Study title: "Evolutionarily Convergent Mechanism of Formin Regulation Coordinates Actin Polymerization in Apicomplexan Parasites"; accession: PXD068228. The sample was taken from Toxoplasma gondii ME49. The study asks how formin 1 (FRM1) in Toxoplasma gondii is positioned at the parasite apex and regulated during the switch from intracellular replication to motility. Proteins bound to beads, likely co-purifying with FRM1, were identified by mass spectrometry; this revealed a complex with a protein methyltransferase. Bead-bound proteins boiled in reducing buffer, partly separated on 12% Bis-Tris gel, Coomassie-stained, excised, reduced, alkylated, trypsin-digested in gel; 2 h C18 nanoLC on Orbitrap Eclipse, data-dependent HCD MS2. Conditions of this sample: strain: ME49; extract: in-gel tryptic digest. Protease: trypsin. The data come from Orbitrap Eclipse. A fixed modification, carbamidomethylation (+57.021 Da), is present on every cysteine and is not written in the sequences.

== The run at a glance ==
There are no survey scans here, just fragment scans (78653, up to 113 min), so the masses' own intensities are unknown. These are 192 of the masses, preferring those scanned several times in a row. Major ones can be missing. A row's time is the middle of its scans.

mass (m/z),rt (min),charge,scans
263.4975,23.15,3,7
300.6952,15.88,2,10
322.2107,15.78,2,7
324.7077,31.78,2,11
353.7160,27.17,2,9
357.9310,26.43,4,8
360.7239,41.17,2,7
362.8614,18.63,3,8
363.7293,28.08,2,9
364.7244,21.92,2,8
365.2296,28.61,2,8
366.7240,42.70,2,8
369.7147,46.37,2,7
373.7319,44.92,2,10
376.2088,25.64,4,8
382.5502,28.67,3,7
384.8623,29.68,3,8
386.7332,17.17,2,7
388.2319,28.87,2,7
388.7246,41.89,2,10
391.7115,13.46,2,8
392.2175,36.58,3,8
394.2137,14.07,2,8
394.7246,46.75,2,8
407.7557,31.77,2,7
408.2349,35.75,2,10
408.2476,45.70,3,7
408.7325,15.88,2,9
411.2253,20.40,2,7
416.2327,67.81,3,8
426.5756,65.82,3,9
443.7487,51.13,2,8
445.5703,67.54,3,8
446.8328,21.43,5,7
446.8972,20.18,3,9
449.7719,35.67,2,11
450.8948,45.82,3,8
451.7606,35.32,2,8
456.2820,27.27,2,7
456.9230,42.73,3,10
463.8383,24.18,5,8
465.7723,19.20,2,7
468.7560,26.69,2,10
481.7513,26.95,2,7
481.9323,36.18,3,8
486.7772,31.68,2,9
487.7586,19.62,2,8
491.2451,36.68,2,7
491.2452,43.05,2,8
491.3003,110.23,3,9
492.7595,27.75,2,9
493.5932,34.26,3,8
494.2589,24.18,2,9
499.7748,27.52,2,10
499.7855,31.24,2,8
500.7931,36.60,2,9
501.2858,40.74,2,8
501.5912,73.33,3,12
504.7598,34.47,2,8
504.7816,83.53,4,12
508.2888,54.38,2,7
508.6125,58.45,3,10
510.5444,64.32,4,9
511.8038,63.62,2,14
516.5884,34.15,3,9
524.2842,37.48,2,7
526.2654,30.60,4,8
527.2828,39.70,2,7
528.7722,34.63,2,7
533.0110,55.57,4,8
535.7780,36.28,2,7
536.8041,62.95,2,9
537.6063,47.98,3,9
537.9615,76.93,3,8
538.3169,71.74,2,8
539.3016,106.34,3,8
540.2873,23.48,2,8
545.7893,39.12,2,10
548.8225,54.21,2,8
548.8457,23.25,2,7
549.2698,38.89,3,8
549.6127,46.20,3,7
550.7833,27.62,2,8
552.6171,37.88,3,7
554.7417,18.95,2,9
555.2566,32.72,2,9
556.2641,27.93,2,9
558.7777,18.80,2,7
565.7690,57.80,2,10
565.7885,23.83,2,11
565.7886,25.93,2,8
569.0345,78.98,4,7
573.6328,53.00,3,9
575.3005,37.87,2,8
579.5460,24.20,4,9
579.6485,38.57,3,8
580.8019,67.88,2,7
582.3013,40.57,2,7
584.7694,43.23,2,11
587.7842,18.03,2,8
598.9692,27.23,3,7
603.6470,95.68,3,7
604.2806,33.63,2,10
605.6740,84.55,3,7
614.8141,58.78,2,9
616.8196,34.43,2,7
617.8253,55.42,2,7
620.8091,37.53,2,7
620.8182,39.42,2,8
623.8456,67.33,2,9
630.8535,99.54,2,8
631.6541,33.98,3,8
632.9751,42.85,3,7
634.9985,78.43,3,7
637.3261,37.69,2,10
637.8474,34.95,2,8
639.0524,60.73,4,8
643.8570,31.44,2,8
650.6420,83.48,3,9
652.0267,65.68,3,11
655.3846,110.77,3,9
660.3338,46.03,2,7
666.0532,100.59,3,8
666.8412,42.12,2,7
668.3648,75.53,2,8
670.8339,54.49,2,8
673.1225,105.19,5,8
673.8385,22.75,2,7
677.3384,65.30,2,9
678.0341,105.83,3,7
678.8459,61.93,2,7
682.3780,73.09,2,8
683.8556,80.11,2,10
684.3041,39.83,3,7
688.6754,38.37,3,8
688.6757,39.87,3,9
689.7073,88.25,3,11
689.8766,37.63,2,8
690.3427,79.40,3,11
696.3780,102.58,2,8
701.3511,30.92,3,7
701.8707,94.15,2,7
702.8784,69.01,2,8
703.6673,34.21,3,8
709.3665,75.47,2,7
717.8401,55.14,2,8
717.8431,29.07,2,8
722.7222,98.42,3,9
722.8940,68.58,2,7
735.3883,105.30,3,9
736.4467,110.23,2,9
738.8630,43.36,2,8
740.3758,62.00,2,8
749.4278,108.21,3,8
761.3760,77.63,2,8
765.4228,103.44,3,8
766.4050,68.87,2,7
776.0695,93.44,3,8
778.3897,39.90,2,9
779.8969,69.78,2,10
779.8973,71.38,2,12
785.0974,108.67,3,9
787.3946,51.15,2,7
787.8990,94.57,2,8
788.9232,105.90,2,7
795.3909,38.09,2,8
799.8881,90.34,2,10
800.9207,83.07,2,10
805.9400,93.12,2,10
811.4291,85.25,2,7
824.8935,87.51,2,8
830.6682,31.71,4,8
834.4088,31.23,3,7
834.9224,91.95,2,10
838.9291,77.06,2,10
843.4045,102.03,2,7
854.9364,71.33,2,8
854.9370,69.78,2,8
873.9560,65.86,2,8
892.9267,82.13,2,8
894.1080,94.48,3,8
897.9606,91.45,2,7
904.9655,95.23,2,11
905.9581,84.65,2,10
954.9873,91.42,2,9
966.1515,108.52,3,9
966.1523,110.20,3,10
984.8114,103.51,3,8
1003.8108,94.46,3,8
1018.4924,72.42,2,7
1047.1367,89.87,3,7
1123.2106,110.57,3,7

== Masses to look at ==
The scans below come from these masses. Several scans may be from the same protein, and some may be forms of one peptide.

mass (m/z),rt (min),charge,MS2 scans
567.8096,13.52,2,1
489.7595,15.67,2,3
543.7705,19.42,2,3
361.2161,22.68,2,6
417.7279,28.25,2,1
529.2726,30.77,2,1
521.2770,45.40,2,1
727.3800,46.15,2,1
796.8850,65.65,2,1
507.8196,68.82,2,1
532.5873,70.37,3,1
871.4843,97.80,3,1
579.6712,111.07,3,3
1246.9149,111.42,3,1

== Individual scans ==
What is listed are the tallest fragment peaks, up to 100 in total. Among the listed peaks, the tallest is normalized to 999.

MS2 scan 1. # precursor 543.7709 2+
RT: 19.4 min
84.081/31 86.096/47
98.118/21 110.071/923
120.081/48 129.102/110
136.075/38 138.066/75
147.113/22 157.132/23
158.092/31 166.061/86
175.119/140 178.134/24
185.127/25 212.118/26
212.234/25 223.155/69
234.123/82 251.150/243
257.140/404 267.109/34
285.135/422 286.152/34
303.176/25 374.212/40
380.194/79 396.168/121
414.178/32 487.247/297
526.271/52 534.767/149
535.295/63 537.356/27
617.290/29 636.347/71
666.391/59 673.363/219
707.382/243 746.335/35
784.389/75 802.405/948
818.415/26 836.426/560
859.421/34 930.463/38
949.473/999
Peak labels: y1+ at 175.12, y3+ at 303.18, y4+ at 374.21, y7+ at 673.36, y8+ at 802.41, y9+ at 949.47, b2+ at 285.14, b3+ at 414.18, y1-NH3+ at 158.09, y3-NH3+ at 286.15, y8-H2O+ at 784.39, b3-H2O+ at 396.17, a2+ at 257.14, p-H2O++ at 534.77, LA-CO internal at 157.13, LA internal at 185.13, imm. L/I at 86.10, imm. H at 110.07, imm. F at 120.08
Sequence: HFEEGLAGAR
Chance of being right: 0.99
Could also be: none in contention
Protein: Cell division protein CDC48CY (CDC48CY, A0A125YX45)

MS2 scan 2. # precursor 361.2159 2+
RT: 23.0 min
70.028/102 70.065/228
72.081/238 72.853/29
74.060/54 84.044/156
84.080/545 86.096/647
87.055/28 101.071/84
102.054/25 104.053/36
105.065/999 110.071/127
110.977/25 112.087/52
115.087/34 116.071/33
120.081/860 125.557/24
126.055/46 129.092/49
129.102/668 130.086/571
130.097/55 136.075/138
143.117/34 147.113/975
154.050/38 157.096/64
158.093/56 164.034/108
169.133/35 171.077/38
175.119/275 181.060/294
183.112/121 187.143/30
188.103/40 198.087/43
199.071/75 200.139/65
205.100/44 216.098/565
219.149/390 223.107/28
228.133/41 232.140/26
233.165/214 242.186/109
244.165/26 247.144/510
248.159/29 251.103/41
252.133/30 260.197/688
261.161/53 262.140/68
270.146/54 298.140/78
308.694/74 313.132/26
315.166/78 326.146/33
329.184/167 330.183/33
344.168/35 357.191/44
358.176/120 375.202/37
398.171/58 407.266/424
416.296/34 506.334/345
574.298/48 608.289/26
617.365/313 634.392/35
Peak labels: no ion series assigned
Sequence: unassigned

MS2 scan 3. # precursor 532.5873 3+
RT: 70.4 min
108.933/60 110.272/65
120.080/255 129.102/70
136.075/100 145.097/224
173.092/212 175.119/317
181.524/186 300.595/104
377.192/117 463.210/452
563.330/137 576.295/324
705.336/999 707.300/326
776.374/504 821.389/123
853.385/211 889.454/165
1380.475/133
Peak labels: y1+ at 175.12, y3+ at 463.21, y4+ at 576.30, y5+ at 705.34, y6+ at 776.37, y7+ at 889.45, b2+ at 173.09, b8+ at 707.30, a2+ at 145.10, imm. F at 120.08
Sequence: TAGFSGADLAELCQR
Chance of being right: 0.99
Could also be: none in contention
Protein: Cell division protein CDC48CY (CDC48CY, A0A125YX45)

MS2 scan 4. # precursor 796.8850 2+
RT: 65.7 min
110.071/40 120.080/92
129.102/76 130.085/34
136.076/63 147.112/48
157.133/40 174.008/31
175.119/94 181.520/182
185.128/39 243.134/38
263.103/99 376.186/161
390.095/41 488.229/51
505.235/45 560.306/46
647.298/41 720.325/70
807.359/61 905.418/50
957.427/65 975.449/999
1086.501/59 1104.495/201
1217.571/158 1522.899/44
Peak labels: y1+ at 175.12, y5+ at 505.24, y8+ at 720.33, y9+ at 807.36, y11+ at 975.45, y11++ at 488.23, y12+ at 1104.50, y13+ at 1217.57, b2+ at 263.10, b3+ at 376.19, y11-H2O+ at 957.43, LE internal at 243.13, imm. F at 120.08
Sequence: FDILEPASGGTASGDR
Chance of being right: 0.99
Could also be: none in contention
Protein: DNA sliding clamp PCNA (PCNA1, A0A125YTT1)

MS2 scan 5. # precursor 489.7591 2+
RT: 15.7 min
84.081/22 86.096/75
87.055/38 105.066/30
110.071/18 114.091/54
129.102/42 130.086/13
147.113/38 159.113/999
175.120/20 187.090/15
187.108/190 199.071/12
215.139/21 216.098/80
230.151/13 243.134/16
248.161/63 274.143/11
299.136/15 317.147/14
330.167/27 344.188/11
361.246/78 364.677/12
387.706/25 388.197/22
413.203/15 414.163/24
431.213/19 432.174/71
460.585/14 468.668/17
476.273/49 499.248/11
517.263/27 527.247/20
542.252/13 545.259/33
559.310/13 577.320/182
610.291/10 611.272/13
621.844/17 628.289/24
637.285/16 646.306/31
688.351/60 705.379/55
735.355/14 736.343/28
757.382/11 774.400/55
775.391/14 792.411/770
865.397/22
Peak labels: y1+ at 147.11, y2+ at 248.16, y3+ at 361.25, y4+ at 476.27, y5+ at 577.32, y6+ at 705.38, y7+ at 792.41, b2+ at 187.11, b3+ at 274.14, y1-H2O+ at 129.10, y1-NH3+ at 130.09, y2-H2O+ at 230.15, y5-H2O+ at 559.31, y6-NH3+ at 688.35, y6-H2O++ at 344.19, y7-H2O+ at 774.40, y7-NH3+ at 775.39, y7-H2O++ at 387.71, y7-NH3++ at 388.20, a2+ at 159.11, LT internal at 215.14, SQ internal at 216.10, SQT-H2O internal at 299.14, SQT internal at 317.15, TDL internal at 330.17, TDLT internal at 431.21, SQTD internal at 432.17, imm. K-NH3 at 84.08, imm. L/I at 86.10
Sequence: SVSQTDLTK
Chance of being right: 0.99
Could also be: none in contention
Protein: Cell division protein CDC48CY (CDC48CY, A0A125YX45)

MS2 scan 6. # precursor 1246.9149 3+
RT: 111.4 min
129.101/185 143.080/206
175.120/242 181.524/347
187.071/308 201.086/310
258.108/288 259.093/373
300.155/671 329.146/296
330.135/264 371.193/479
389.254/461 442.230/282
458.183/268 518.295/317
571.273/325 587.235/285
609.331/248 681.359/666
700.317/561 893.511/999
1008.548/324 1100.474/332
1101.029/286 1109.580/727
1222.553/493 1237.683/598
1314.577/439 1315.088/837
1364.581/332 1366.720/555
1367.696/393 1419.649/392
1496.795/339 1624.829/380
Peak labels: y1+ at 175.12, y3+ at 389.25, y4+ at 518.30, y5+ at 681.36, y7+ at 893.51, y8+ at 1008.55, y9+ at 1109.58, y10+ at 1237.68, y11+ at 1366.72, y13+ at 1624.83, y23++ at 1314.58, b2+ at 187.07, b3+ at 300.16, b4+ at 371.19, b5+ at 442.23, b6+ at 571.27, b7+ at 700.32, y25-NH3++ at 1419.65, AA internal at 143.08, AE internal at 201.09, EE internal at 259.09, y23++ isotope at 1315.09
Sequence: DAIAAEELAQVNAGADEMDAEEEEKTDIVYEITR
Chance of being right: 0.99
Could also be: none in contention
Protein: Cell division protein CDC48CY (CDC48CY, A0A125YX45)

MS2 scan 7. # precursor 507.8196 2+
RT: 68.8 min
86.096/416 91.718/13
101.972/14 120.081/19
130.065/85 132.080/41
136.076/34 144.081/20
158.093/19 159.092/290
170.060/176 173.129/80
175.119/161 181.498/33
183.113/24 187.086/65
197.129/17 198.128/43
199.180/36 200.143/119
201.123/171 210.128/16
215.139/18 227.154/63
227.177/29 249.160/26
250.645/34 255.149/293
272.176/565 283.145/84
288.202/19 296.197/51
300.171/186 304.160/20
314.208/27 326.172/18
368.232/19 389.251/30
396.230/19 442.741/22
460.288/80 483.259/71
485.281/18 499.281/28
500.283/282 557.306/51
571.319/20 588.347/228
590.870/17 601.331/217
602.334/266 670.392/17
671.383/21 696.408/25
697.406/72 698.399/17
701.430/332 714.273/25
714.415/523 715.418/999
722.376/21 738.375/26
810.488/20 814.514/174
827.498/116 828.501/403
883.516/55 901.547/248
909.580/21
Peak labels: y1+ at 175.12, y2+ at 288.20, y3+ at 389.25, y4+ at 460.29, y5+ at 588.35, y6+ at 701.43, y7+ at 814.51, y8+ at 901.55, b2+ at 201.12, b3+ at 314.21, y1-NH3+ at 158.09, y5-NH3+ at 571.32, b2-H2O+ at 183.11, b3-H2O+ at 296.20, a2+ at 173.13, imm. L/I at 86.10
Sequence: ISILQATLR
Chance of being right: 0.99
Could also be: none in contention
Protein: Cell division protein CDC48CY (CDC48CY, A0A125YX45)
Likely co-fragmented peptide: WLLTPVER [z=2] - b2+ at 300.17, y2+ at 304.16, y4+ at 500.28, y5+ at 601.33, y6+ at 714.42, y7+ at 827.50

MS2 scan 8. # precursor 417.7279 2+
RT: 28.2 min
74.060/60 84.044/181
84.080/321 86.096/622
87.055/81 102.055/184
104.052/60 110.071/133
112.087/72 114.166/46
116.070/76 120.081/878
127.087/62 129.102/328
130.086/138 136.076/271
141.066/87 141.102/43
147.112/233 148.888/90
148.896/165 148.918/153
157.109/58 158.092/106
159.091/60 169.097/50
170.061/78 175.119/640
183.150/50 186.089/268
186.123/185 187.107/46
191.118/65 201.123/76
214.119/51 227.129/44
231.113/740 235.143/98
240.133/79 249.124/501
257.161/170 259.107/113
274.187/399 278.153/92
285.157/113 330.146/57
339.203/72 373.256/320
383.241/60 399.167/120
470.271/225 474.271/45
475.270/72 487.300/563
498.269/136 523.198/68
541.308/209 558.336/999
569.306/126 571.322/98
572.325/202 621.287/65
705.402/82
Peak labels: y1+ at 175.12, y2+ at 274.19, y3+ at 373.26, y4+ at 487.30, y5+ at 558.34, y6+ at 705.40, y1-H2O+ at 157.11, y1-NH3+ at 158.09, y2-NH3+ at 257.16, y4-NH3+ at 470.27, y5-NH3+ at 541.31, b2-H2O+ at 259.11, b3-H2O+ at 330.15, a1+ at 102.06, a2+ at 249.12, AN internal at 186.09, NV-CO internal at 186.12, NV internal at 214.12, ANV internal at 285.16, imm. E-H2O at 84.04, imm. N at 87.06, imm. R-NH3 at 112.09, imm. F at 120.08
Sequence: EFANVVR
Chance of being right: 0.99
Could also be: none in contention
Protein: DNA sliding clamp PCNA (PCNA1, A0A125YTT1)

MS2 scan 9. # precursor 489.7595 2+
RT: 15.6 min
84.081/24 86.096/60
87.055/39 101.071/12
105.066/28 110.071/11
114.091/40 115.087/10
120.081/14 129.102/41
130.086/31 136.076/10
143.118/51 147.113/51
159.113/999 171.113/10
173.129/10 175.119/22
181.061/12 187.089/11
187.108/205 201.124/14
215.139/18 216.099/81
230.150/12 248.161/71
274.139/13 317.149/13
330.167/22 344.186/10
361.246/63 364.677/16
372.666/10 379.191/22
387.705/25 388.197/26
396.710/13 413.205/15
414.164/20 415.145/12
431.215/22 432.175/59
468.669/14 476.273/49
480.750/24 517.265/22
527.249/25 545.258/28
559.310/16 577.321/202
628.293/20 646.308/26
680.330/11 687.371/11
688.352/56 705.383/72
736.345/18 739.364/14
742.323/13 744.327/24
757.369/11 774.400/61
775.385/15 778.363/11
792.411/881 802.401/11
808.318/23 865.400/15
The same precursor as scan 5 and at about the same time. Shared peaks include that scan's b3+, y1+, y2+, y3+, y4+, y5+, y6+ and y7+.
Peak labels: y1+ at 147.11, y2+ at 248.16, y3+ at 361.25, y4+ at 476.27, y5+ at 577.32, y6+ at 705.38, y7+ at 792.41, y7++ at 396.71, b2+ at 187.11, b3+ at 274.14, y1-H2O+ at 129.10, y1-NH3+ at 130.09, y2-H2O+ at 230.15, y5-H2O+ at 559.31, y6-H2O+ at 687.37, y6-NH3+ at 688.35, y6-H2O++ at 344.19, y7-H2O+ at 774.40, y7-NH3+ at 775.39, y7-H2O++ at 387.71, y7-NH3++ at 388.20, a2+ at 159.11, p-H2O++ at 480.75, LT internal at 215.14, SQ internal at 216.10, SQT internal at 317.15, TDL internal at 330.17, TDLT internal at 431.22, SQTD internal at 432.18, imm. K-NH3 at 84.08, imm. L/I at 86.10, imm. Q at 101.07
Sequence: SVSQTDLTK
Chance of being right: 0.99
Could also be: none in contention
Protein: Cell division protein CDC48CY (CDC48CY, A0A125YX45)

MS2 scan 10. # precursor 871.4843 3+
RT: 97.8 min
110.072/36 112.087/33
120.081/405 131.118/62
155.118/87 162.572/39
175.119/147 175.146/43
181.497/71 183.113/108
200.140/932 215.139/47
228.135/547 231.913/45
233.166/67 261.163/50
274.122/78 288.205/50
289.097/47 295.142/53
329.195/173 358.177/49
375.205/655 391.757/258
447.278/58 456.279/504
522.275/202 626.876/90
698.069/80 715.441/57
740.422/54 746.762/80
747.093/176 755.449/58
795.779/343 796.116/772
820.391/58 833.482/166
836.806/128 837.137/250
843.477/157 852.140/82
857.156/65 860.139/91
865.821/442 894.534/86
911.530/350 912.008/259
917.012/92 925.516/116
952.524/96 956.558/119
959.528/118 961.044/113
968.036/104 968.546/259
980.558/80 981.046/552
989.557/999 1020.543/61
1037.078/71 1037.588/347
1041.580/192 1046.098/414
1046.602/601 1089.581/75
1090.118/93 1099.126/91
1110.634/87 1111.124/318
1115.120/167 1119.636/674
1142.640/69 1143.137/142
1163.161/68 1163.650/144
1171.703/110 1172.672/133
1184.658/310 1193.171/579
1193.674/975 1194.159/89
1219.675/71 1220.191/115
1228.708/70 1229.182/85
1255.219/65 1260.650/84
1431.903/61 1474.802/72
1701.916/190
Peak labels: y1+ at 175.12, y3+ at 329.20, y7++ at 391.76, y8++ at 456.28, y11++ at 626.88, y16++ at 925.52, y17++ at 961.04, y18++ at 989.56, y19++ at 1046.10, y20++ at 1119.64, y20+++ at 746.76, y21++ at 1193.17, y21+++ at 795.78, b2+ at 228.14, b3+ at 375.21, b4+ at 522.28, b15+ at 1701.92, b20++ at 1142.64, b22++ at 1219.68, y8-NH3+ at 894.53, y8-H2O++ at 447.28, y16-NH3++ at 917.01, y17-NH3++ at 952.52, y18-H2O++ at 980.56, y18-NH3++ at 981.05, y19-H2O++ at 1037.08, y19-NH3++ at 1037.59, y20-H2O++ at 1110.63, y20-NH3++ at 1111.12, y21-NH3++ at 1184.66, b3-NH3+ at 358.18, a2+ at 200.14, p-NH3+++ at 865.82, LF-CO internal at 233.17, LF internal at 261.16, imm. R-NH3 at 112.09, imm. F at 120.08, y20+++ isotope at 747.09, y21+++ isotope at 796.12, y19++ isotope at 1046.60, b20++ isotope at 1143.14, y21++ isotope at 1193.67
Sequence: NLFFIGATNRPELLDEALLRPGR
Chance of being right: 0.99
Could also be: none in contention
Protein: Cell division protein CDC48CY (CDC48CY, A0A125YX45)

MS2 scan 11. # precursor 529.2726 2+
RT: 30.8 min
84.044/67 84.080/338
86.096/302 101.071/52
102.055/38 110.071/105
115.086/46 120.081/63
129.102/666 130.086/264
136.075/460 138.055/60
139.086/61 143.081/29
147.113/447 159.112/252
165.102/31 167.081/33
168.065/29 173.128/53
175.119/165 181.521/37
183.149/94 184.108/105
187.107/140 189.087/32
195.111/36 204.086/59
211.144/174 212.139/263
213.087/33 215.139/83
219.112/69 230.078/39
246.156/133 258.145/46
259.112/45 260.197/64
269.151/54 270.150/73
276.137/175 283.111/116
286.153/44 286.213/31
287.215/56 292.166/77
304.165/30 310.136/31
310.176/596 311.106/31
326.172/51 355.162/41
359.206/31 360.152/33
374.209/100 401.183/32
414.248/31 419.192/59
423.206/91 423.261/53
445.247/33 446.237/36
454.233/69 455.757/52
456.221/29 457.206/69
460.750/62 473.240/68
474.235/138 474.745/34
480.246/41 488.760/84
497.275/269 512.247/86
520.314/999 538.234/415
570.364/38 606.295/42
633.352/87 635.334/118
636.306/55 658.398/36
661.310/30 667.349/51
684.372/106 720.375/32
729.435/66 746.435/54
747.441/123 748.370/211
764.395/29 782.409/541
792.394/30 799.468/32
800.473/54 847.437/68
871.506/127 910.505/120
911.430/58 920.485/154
Peak labels: y1+ at 147.11, y2+ at 310.18, y3+ at 423.26, y4+ at 520.31, y5+ at 635.33, y6+ at 782.41, y7+ at 910.51, y7++ at 455.76, b2+ at 276.14, b3+ at 423.21, b4+ at 538.23, b6+ at 748.37, b7+ at 911.43, b7++ at 456.22, y1-H2O+ at 129.10, y1-NH3+ at 130.09, y2-H2O+ at 292.17, y6-H2O+ at 764.40, b2-CH4SO+ at 212.14, b2-NH3+ at 259.11, b3-CH4SO+ at 359.21, b4-CH4SO+ at 474.24, b6-CH4SO+ at 684.37, b7-CH4SO+ at 847.44, a6+ at 720.38, p-CH4SO++ at 497.28, PL-CO internal at 183.15, PL internal at 211.14, DP internal at 213.09, DPL internal at 326.17, PLY internal at 374.21, FDPL internal at 473.24, imm. K-NH3 at 84.08, imm. L/I at 86.10, imm. F at 120.08, imm. Y at 136.08
Sequence: M[+15.9949]KFDPLYK
Chance of being right: 0.99
Could also be: none in contention
Protein: Cell division protein CDC48CY (CDC48CY, A0A125YX45)

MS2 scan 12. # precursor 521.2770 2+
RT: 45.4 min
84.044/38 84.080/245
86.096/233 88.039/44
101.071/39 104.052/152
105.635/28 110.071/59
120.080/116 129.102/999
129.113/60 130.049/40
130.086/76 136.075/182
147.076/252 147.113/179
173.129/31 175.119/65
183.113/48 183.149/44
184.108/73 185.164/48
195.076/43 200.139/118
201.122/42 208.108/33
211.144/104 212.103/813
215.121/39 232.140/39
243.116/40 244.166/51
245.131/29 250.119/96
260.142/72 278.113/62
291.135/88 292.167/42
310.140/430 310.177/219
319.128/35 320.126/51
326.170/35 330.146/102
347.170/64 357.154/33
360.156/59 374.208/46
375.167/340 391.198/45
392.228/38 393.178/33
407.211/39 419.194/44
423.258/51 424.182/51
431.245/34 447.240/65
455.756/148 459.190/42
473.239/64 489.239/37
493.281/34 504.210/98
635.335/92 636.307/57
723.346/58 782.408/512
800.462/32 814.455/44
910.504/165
Against scan 11, the neutral mass is about 15.99 Da lighter. Shared peaks include that scan's y1+, y2+, y3+, y5+, y6+, y7+ and y7++. Shifted by that mass: scan 11's b2+ to 260.14, b3+ to 407.21.
Peak labels: y1+ at 147.11, y2+ at 310.18, y3+ at 423.26, y5+ at 635.34, y6+ at 782.41, y7+ at 910.50, y7++ at 455.76, b2+ at 260.14, b3+ at 407.21, y1-H2O+ at 129.10, y1-NH3+ at 130.09, y2-H2O+ at 292.17, y7-NH3++ at 447.24, b2-NH3+ at 243.12, DPL internal at 326.17, FDP internal at 360.16, PLY internal at 374.21, KFD internal at 391.20, FDPL internal at 473.24, imm. K-NH3 at 84.08, imm. L/I at 86.10, imm. D at 88.04, imm. M at 104.05, imm. F at 120.08, imm. Y at 136.08
Sequence: MKFDPLYK
Chance of being right: 0.99
Could also be: none in contention
Protein: Cell division protein CDC48CY (CDC48CY, A0A125YX45)

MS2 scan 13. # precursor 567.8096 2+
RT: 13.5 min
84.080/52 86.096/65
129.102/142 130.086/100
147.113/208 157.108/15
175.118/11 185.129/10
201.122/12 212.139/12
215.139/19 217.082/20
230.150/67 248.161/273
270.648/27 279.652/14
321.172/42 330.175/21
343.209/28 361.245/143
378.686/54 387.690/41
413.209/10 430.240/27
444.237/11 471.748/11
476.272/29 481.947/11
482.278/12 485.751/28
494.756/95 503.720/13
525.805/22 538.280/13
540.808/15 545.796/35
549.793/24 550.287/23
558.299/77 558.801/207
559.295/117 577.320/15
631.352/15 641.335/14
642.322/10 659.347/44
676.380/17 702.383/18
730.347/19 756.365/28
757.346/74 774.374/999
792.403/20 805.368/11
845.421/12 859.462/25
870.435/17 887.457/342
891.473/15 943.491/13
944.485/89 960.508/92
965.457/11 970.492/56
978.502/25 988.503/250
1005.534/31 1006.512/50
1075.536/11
Relative to scan 9, this peptide measures about 156.10 Da heavier. Shared peaks include scan 9's y1+, y2+, y3+, y4+, y5+ and y7+. Moved by the same mass: scan 9's b2+ to 343.21 (b3+ here), b3+ to 430.24 (b4+ here).
Peak labels: y1+ at 147.11, y2+ at 248.16, y3+ at 361.25, y4+ at 476.27, y5+ at 577.32, y7+ at 792.40, y8+ at 891.47, y9+ at 978.50, b3+ at 343.21, b4+ at 430.24, b5+ at 558.30, b5++ at 279.65, b6+ at 659.35, b6++ at 330.18, b7+ at 774.37, b7++ at 387.69, b8+ at 887.46, b8++ at 444.24, b9+ at 988.50, b9++ at 494.76, y1-H2O+ at 129.10, y1-NH3+ at 130.09, y2-H2O+ at 230.15, y9-H2O+ at 960.51, b4-NH3+ at 413.21, b5-H2O++ at 270.65, b6-H2O+ at 641.34, b6-NH3+ at 642.32, b6-H2O++ at 321.17, b7-H2O+ at 756.37, b7-NH3+ at 757.35, b7-H2O++ at 378.69, b8-NH3+ at 870.44, b9-H2O+ at 970.49, b9-H2O++ at 485.75, a6+ at 631.35, a8+ at 859.46, p-H2O++ at 558.80, p-NH3++ at 559.30, LT internal at 215.14, TD internal at 217.08, imm. K-NH3 at 84.08, imm. L/I at 86.10
Sequence: RSVSQTDLTK
Chance of being right: 0.99
Could also be: none in contention
Protein: Cell division protein CDC48CY (CDC48CY, A0A125YX45)

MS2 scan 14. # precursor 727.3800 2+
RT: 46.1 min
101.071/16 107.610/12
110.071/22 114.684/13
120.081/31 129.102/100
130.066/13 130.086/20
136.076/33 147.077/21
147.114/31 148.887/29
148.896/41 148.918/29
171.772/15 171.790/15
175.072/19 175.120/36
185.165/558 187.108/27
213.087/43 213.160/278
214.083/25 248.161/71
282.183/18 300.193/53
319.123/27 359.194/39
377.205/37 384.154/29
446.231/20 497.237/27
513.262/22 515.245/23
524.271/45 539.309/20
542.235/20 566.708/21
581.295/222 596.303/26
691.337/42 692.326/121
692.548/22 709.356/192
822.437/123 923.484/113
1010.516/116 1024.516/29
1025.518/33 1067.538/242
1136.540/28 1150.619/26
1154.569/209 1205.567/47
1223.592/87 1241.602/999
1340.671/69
Peak labels: y1+ at 147.11, y2+ at 248.16, y3+ at 377.21, y4+ at 524.27, y5+ at 581.30, y6+ at 709.36, y7+ at 822.44, y8+ at 923.48, y9+ at 1010.52, y10+ at 1067.54, y11+ at 1154.57, y12+ at 1241.60, y13+ at 1340.67, b2+ at 213.16, b3+ at 300.19, y1-H2O+ at 129.10, y1-NH3+ at 130.09, y3-H2O+ at 359.19, y6-H2O+ at 691.34, y6-NH3+ at 692.33, y12-H2O+ at 1223.59, b3-H2O+ at 282.18, a2+ at 185.17, SS-CO internal at 147.08, SS internal at 175.07, VS internal at 187.11, SSGS internal at 319.12, imm. Q at 101.07, imm. F at 120.08
Sequence: IVSSGSTIQGFETK
Chance of being right: 0.99
Could also be: none in contention
Protein: Uncharacterized protein (TGME49_246570, A0A125YM20)

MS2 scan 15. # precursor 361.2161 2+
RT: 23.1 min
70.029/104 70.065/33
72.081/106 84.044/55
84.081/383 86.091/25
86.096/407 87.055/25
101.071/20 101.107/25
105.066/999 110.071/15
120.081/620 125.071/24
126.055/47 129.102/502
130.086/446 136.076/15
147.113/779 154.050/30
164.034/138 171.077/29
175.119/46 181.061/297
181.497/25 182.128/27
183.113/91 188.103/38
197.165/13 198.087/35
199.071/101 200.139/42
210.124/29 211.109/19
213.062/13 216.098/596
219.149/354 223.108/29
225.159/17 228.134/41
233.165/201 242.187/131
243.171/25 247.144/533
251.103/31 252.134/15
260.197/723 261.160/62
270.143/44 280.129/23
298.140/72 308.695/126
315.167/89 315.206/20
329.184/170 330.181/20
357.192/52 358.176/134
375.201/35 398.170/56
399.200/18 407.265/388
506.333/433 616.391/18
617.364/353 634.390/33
Peak labels: no ion series assigned
Sequence: none found

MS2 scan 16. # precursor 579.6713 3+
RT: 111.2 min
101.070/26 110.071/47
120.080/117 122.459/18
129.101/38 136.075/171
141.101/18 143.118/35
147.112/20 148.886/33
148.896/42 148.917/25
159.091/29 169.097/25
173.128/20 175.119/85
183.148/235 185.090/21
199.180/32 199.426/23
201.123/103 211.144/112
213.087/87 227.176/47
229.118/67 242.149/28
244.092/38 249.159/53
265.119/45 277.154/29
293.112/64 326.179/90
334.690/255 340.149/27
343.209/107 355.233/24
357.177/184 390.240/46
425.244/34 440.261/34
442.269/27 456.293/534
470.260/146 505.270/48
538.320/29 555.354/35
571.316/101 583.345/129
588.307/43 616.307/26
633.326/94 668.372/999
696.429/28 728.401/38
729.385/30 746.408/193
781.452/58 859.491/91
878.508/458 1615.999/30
Peak labels: y1+ at 175.12, y3+ at 343.21, y4+ at 456.29, y5+ at 571.32, y6+ at 668.37, y6++ at 334.69, y7+ at 781.45, y8+ at 878.51, b2+ at 229.12, b3+ at 357.18, b4+ at 470.26, b5+ at 583.35, b6+ at 746.41, b7+ at 859.49, y3-NH3+ at 326.18, b3-NH3+ at 340.15, b6-H2O+ at 728.40, b6-NH3+ at 729.39, a2+ at 201.12, a5+ at 555.35, PA-CO internal at 141.10, PA internal at 169.10, IP-CO internal at 183.15, PD-CO internal at 185.09, LI-CO internal at 199.18, IP internal at 211.14, PD internal at 213.09, LI internal at 227.18, QL internal at 242.15, DQ internal at 244.09, IY-CO internal at 249.16, IY internal at 277.15, QLI internal at 355.23, LIY internal at 390.24, imm. Q at 101.07, imm. Y at 136.08
Sequence: LDQLIYIPLPDLPAR
Chance of being right: 0.99
Could also be: none in contention
Protein: Cell division protein CDC48CY (CDC48CY, A0A125YX45)

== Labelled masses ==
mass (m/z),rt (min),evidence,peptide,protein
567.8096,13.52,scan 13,RSVSQTDLTK,CDC48CY
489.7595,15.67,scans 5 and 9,SVSQTDLTK,CDC48CY
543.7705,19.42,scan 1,HFEEGLAGAR,CDC48CY
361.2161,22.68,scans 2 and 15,unknown,-
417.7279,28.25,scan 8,EFANVVR,PCNA1
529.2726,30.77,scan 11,M[+15.9949]KFDPLYK,CDC48CY
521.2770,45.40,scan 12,MKFDPLYK,CDC48CY
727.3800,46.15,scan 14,IVSSGSTIQGFETK,Uncharacterized protein (A0A125YM20)
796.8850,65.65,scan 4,FDILEPASGGTASGDR,PCNA1
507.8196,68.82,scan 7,ISILQATLR,CDC48CY
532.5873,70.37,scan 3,TAGFSGADLAELCQR,CDC48CY
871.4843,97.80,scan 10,NLFFIGATNRPELLDEALLRPGR,CDC48CY
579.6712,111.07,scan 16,LDQLIYIPLPDLPAR,CDC48CY
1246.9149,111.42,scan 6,DAIAAEELAQVNAGADEMDAEEEEKTDIVYEITR,CDC48CY

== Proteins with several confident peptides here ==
- Scans 1, 3, 5, 6, 7, 9, 10, 11, 12, 13 and 16: 9 peptides of Cell division protein CDC48CY (CDC48CY, A0A125YX45). These scans cover residues 622-668, 685-699, 707-740, 742-761 and 767-774 of its 811 residues.
- Scans 4 and 8: 2 peptides of DNA sliding clamp PCNA (PCNA1, A0A125YTT1). These scans cover residues 145-151 and 241-256 of its 317 residues.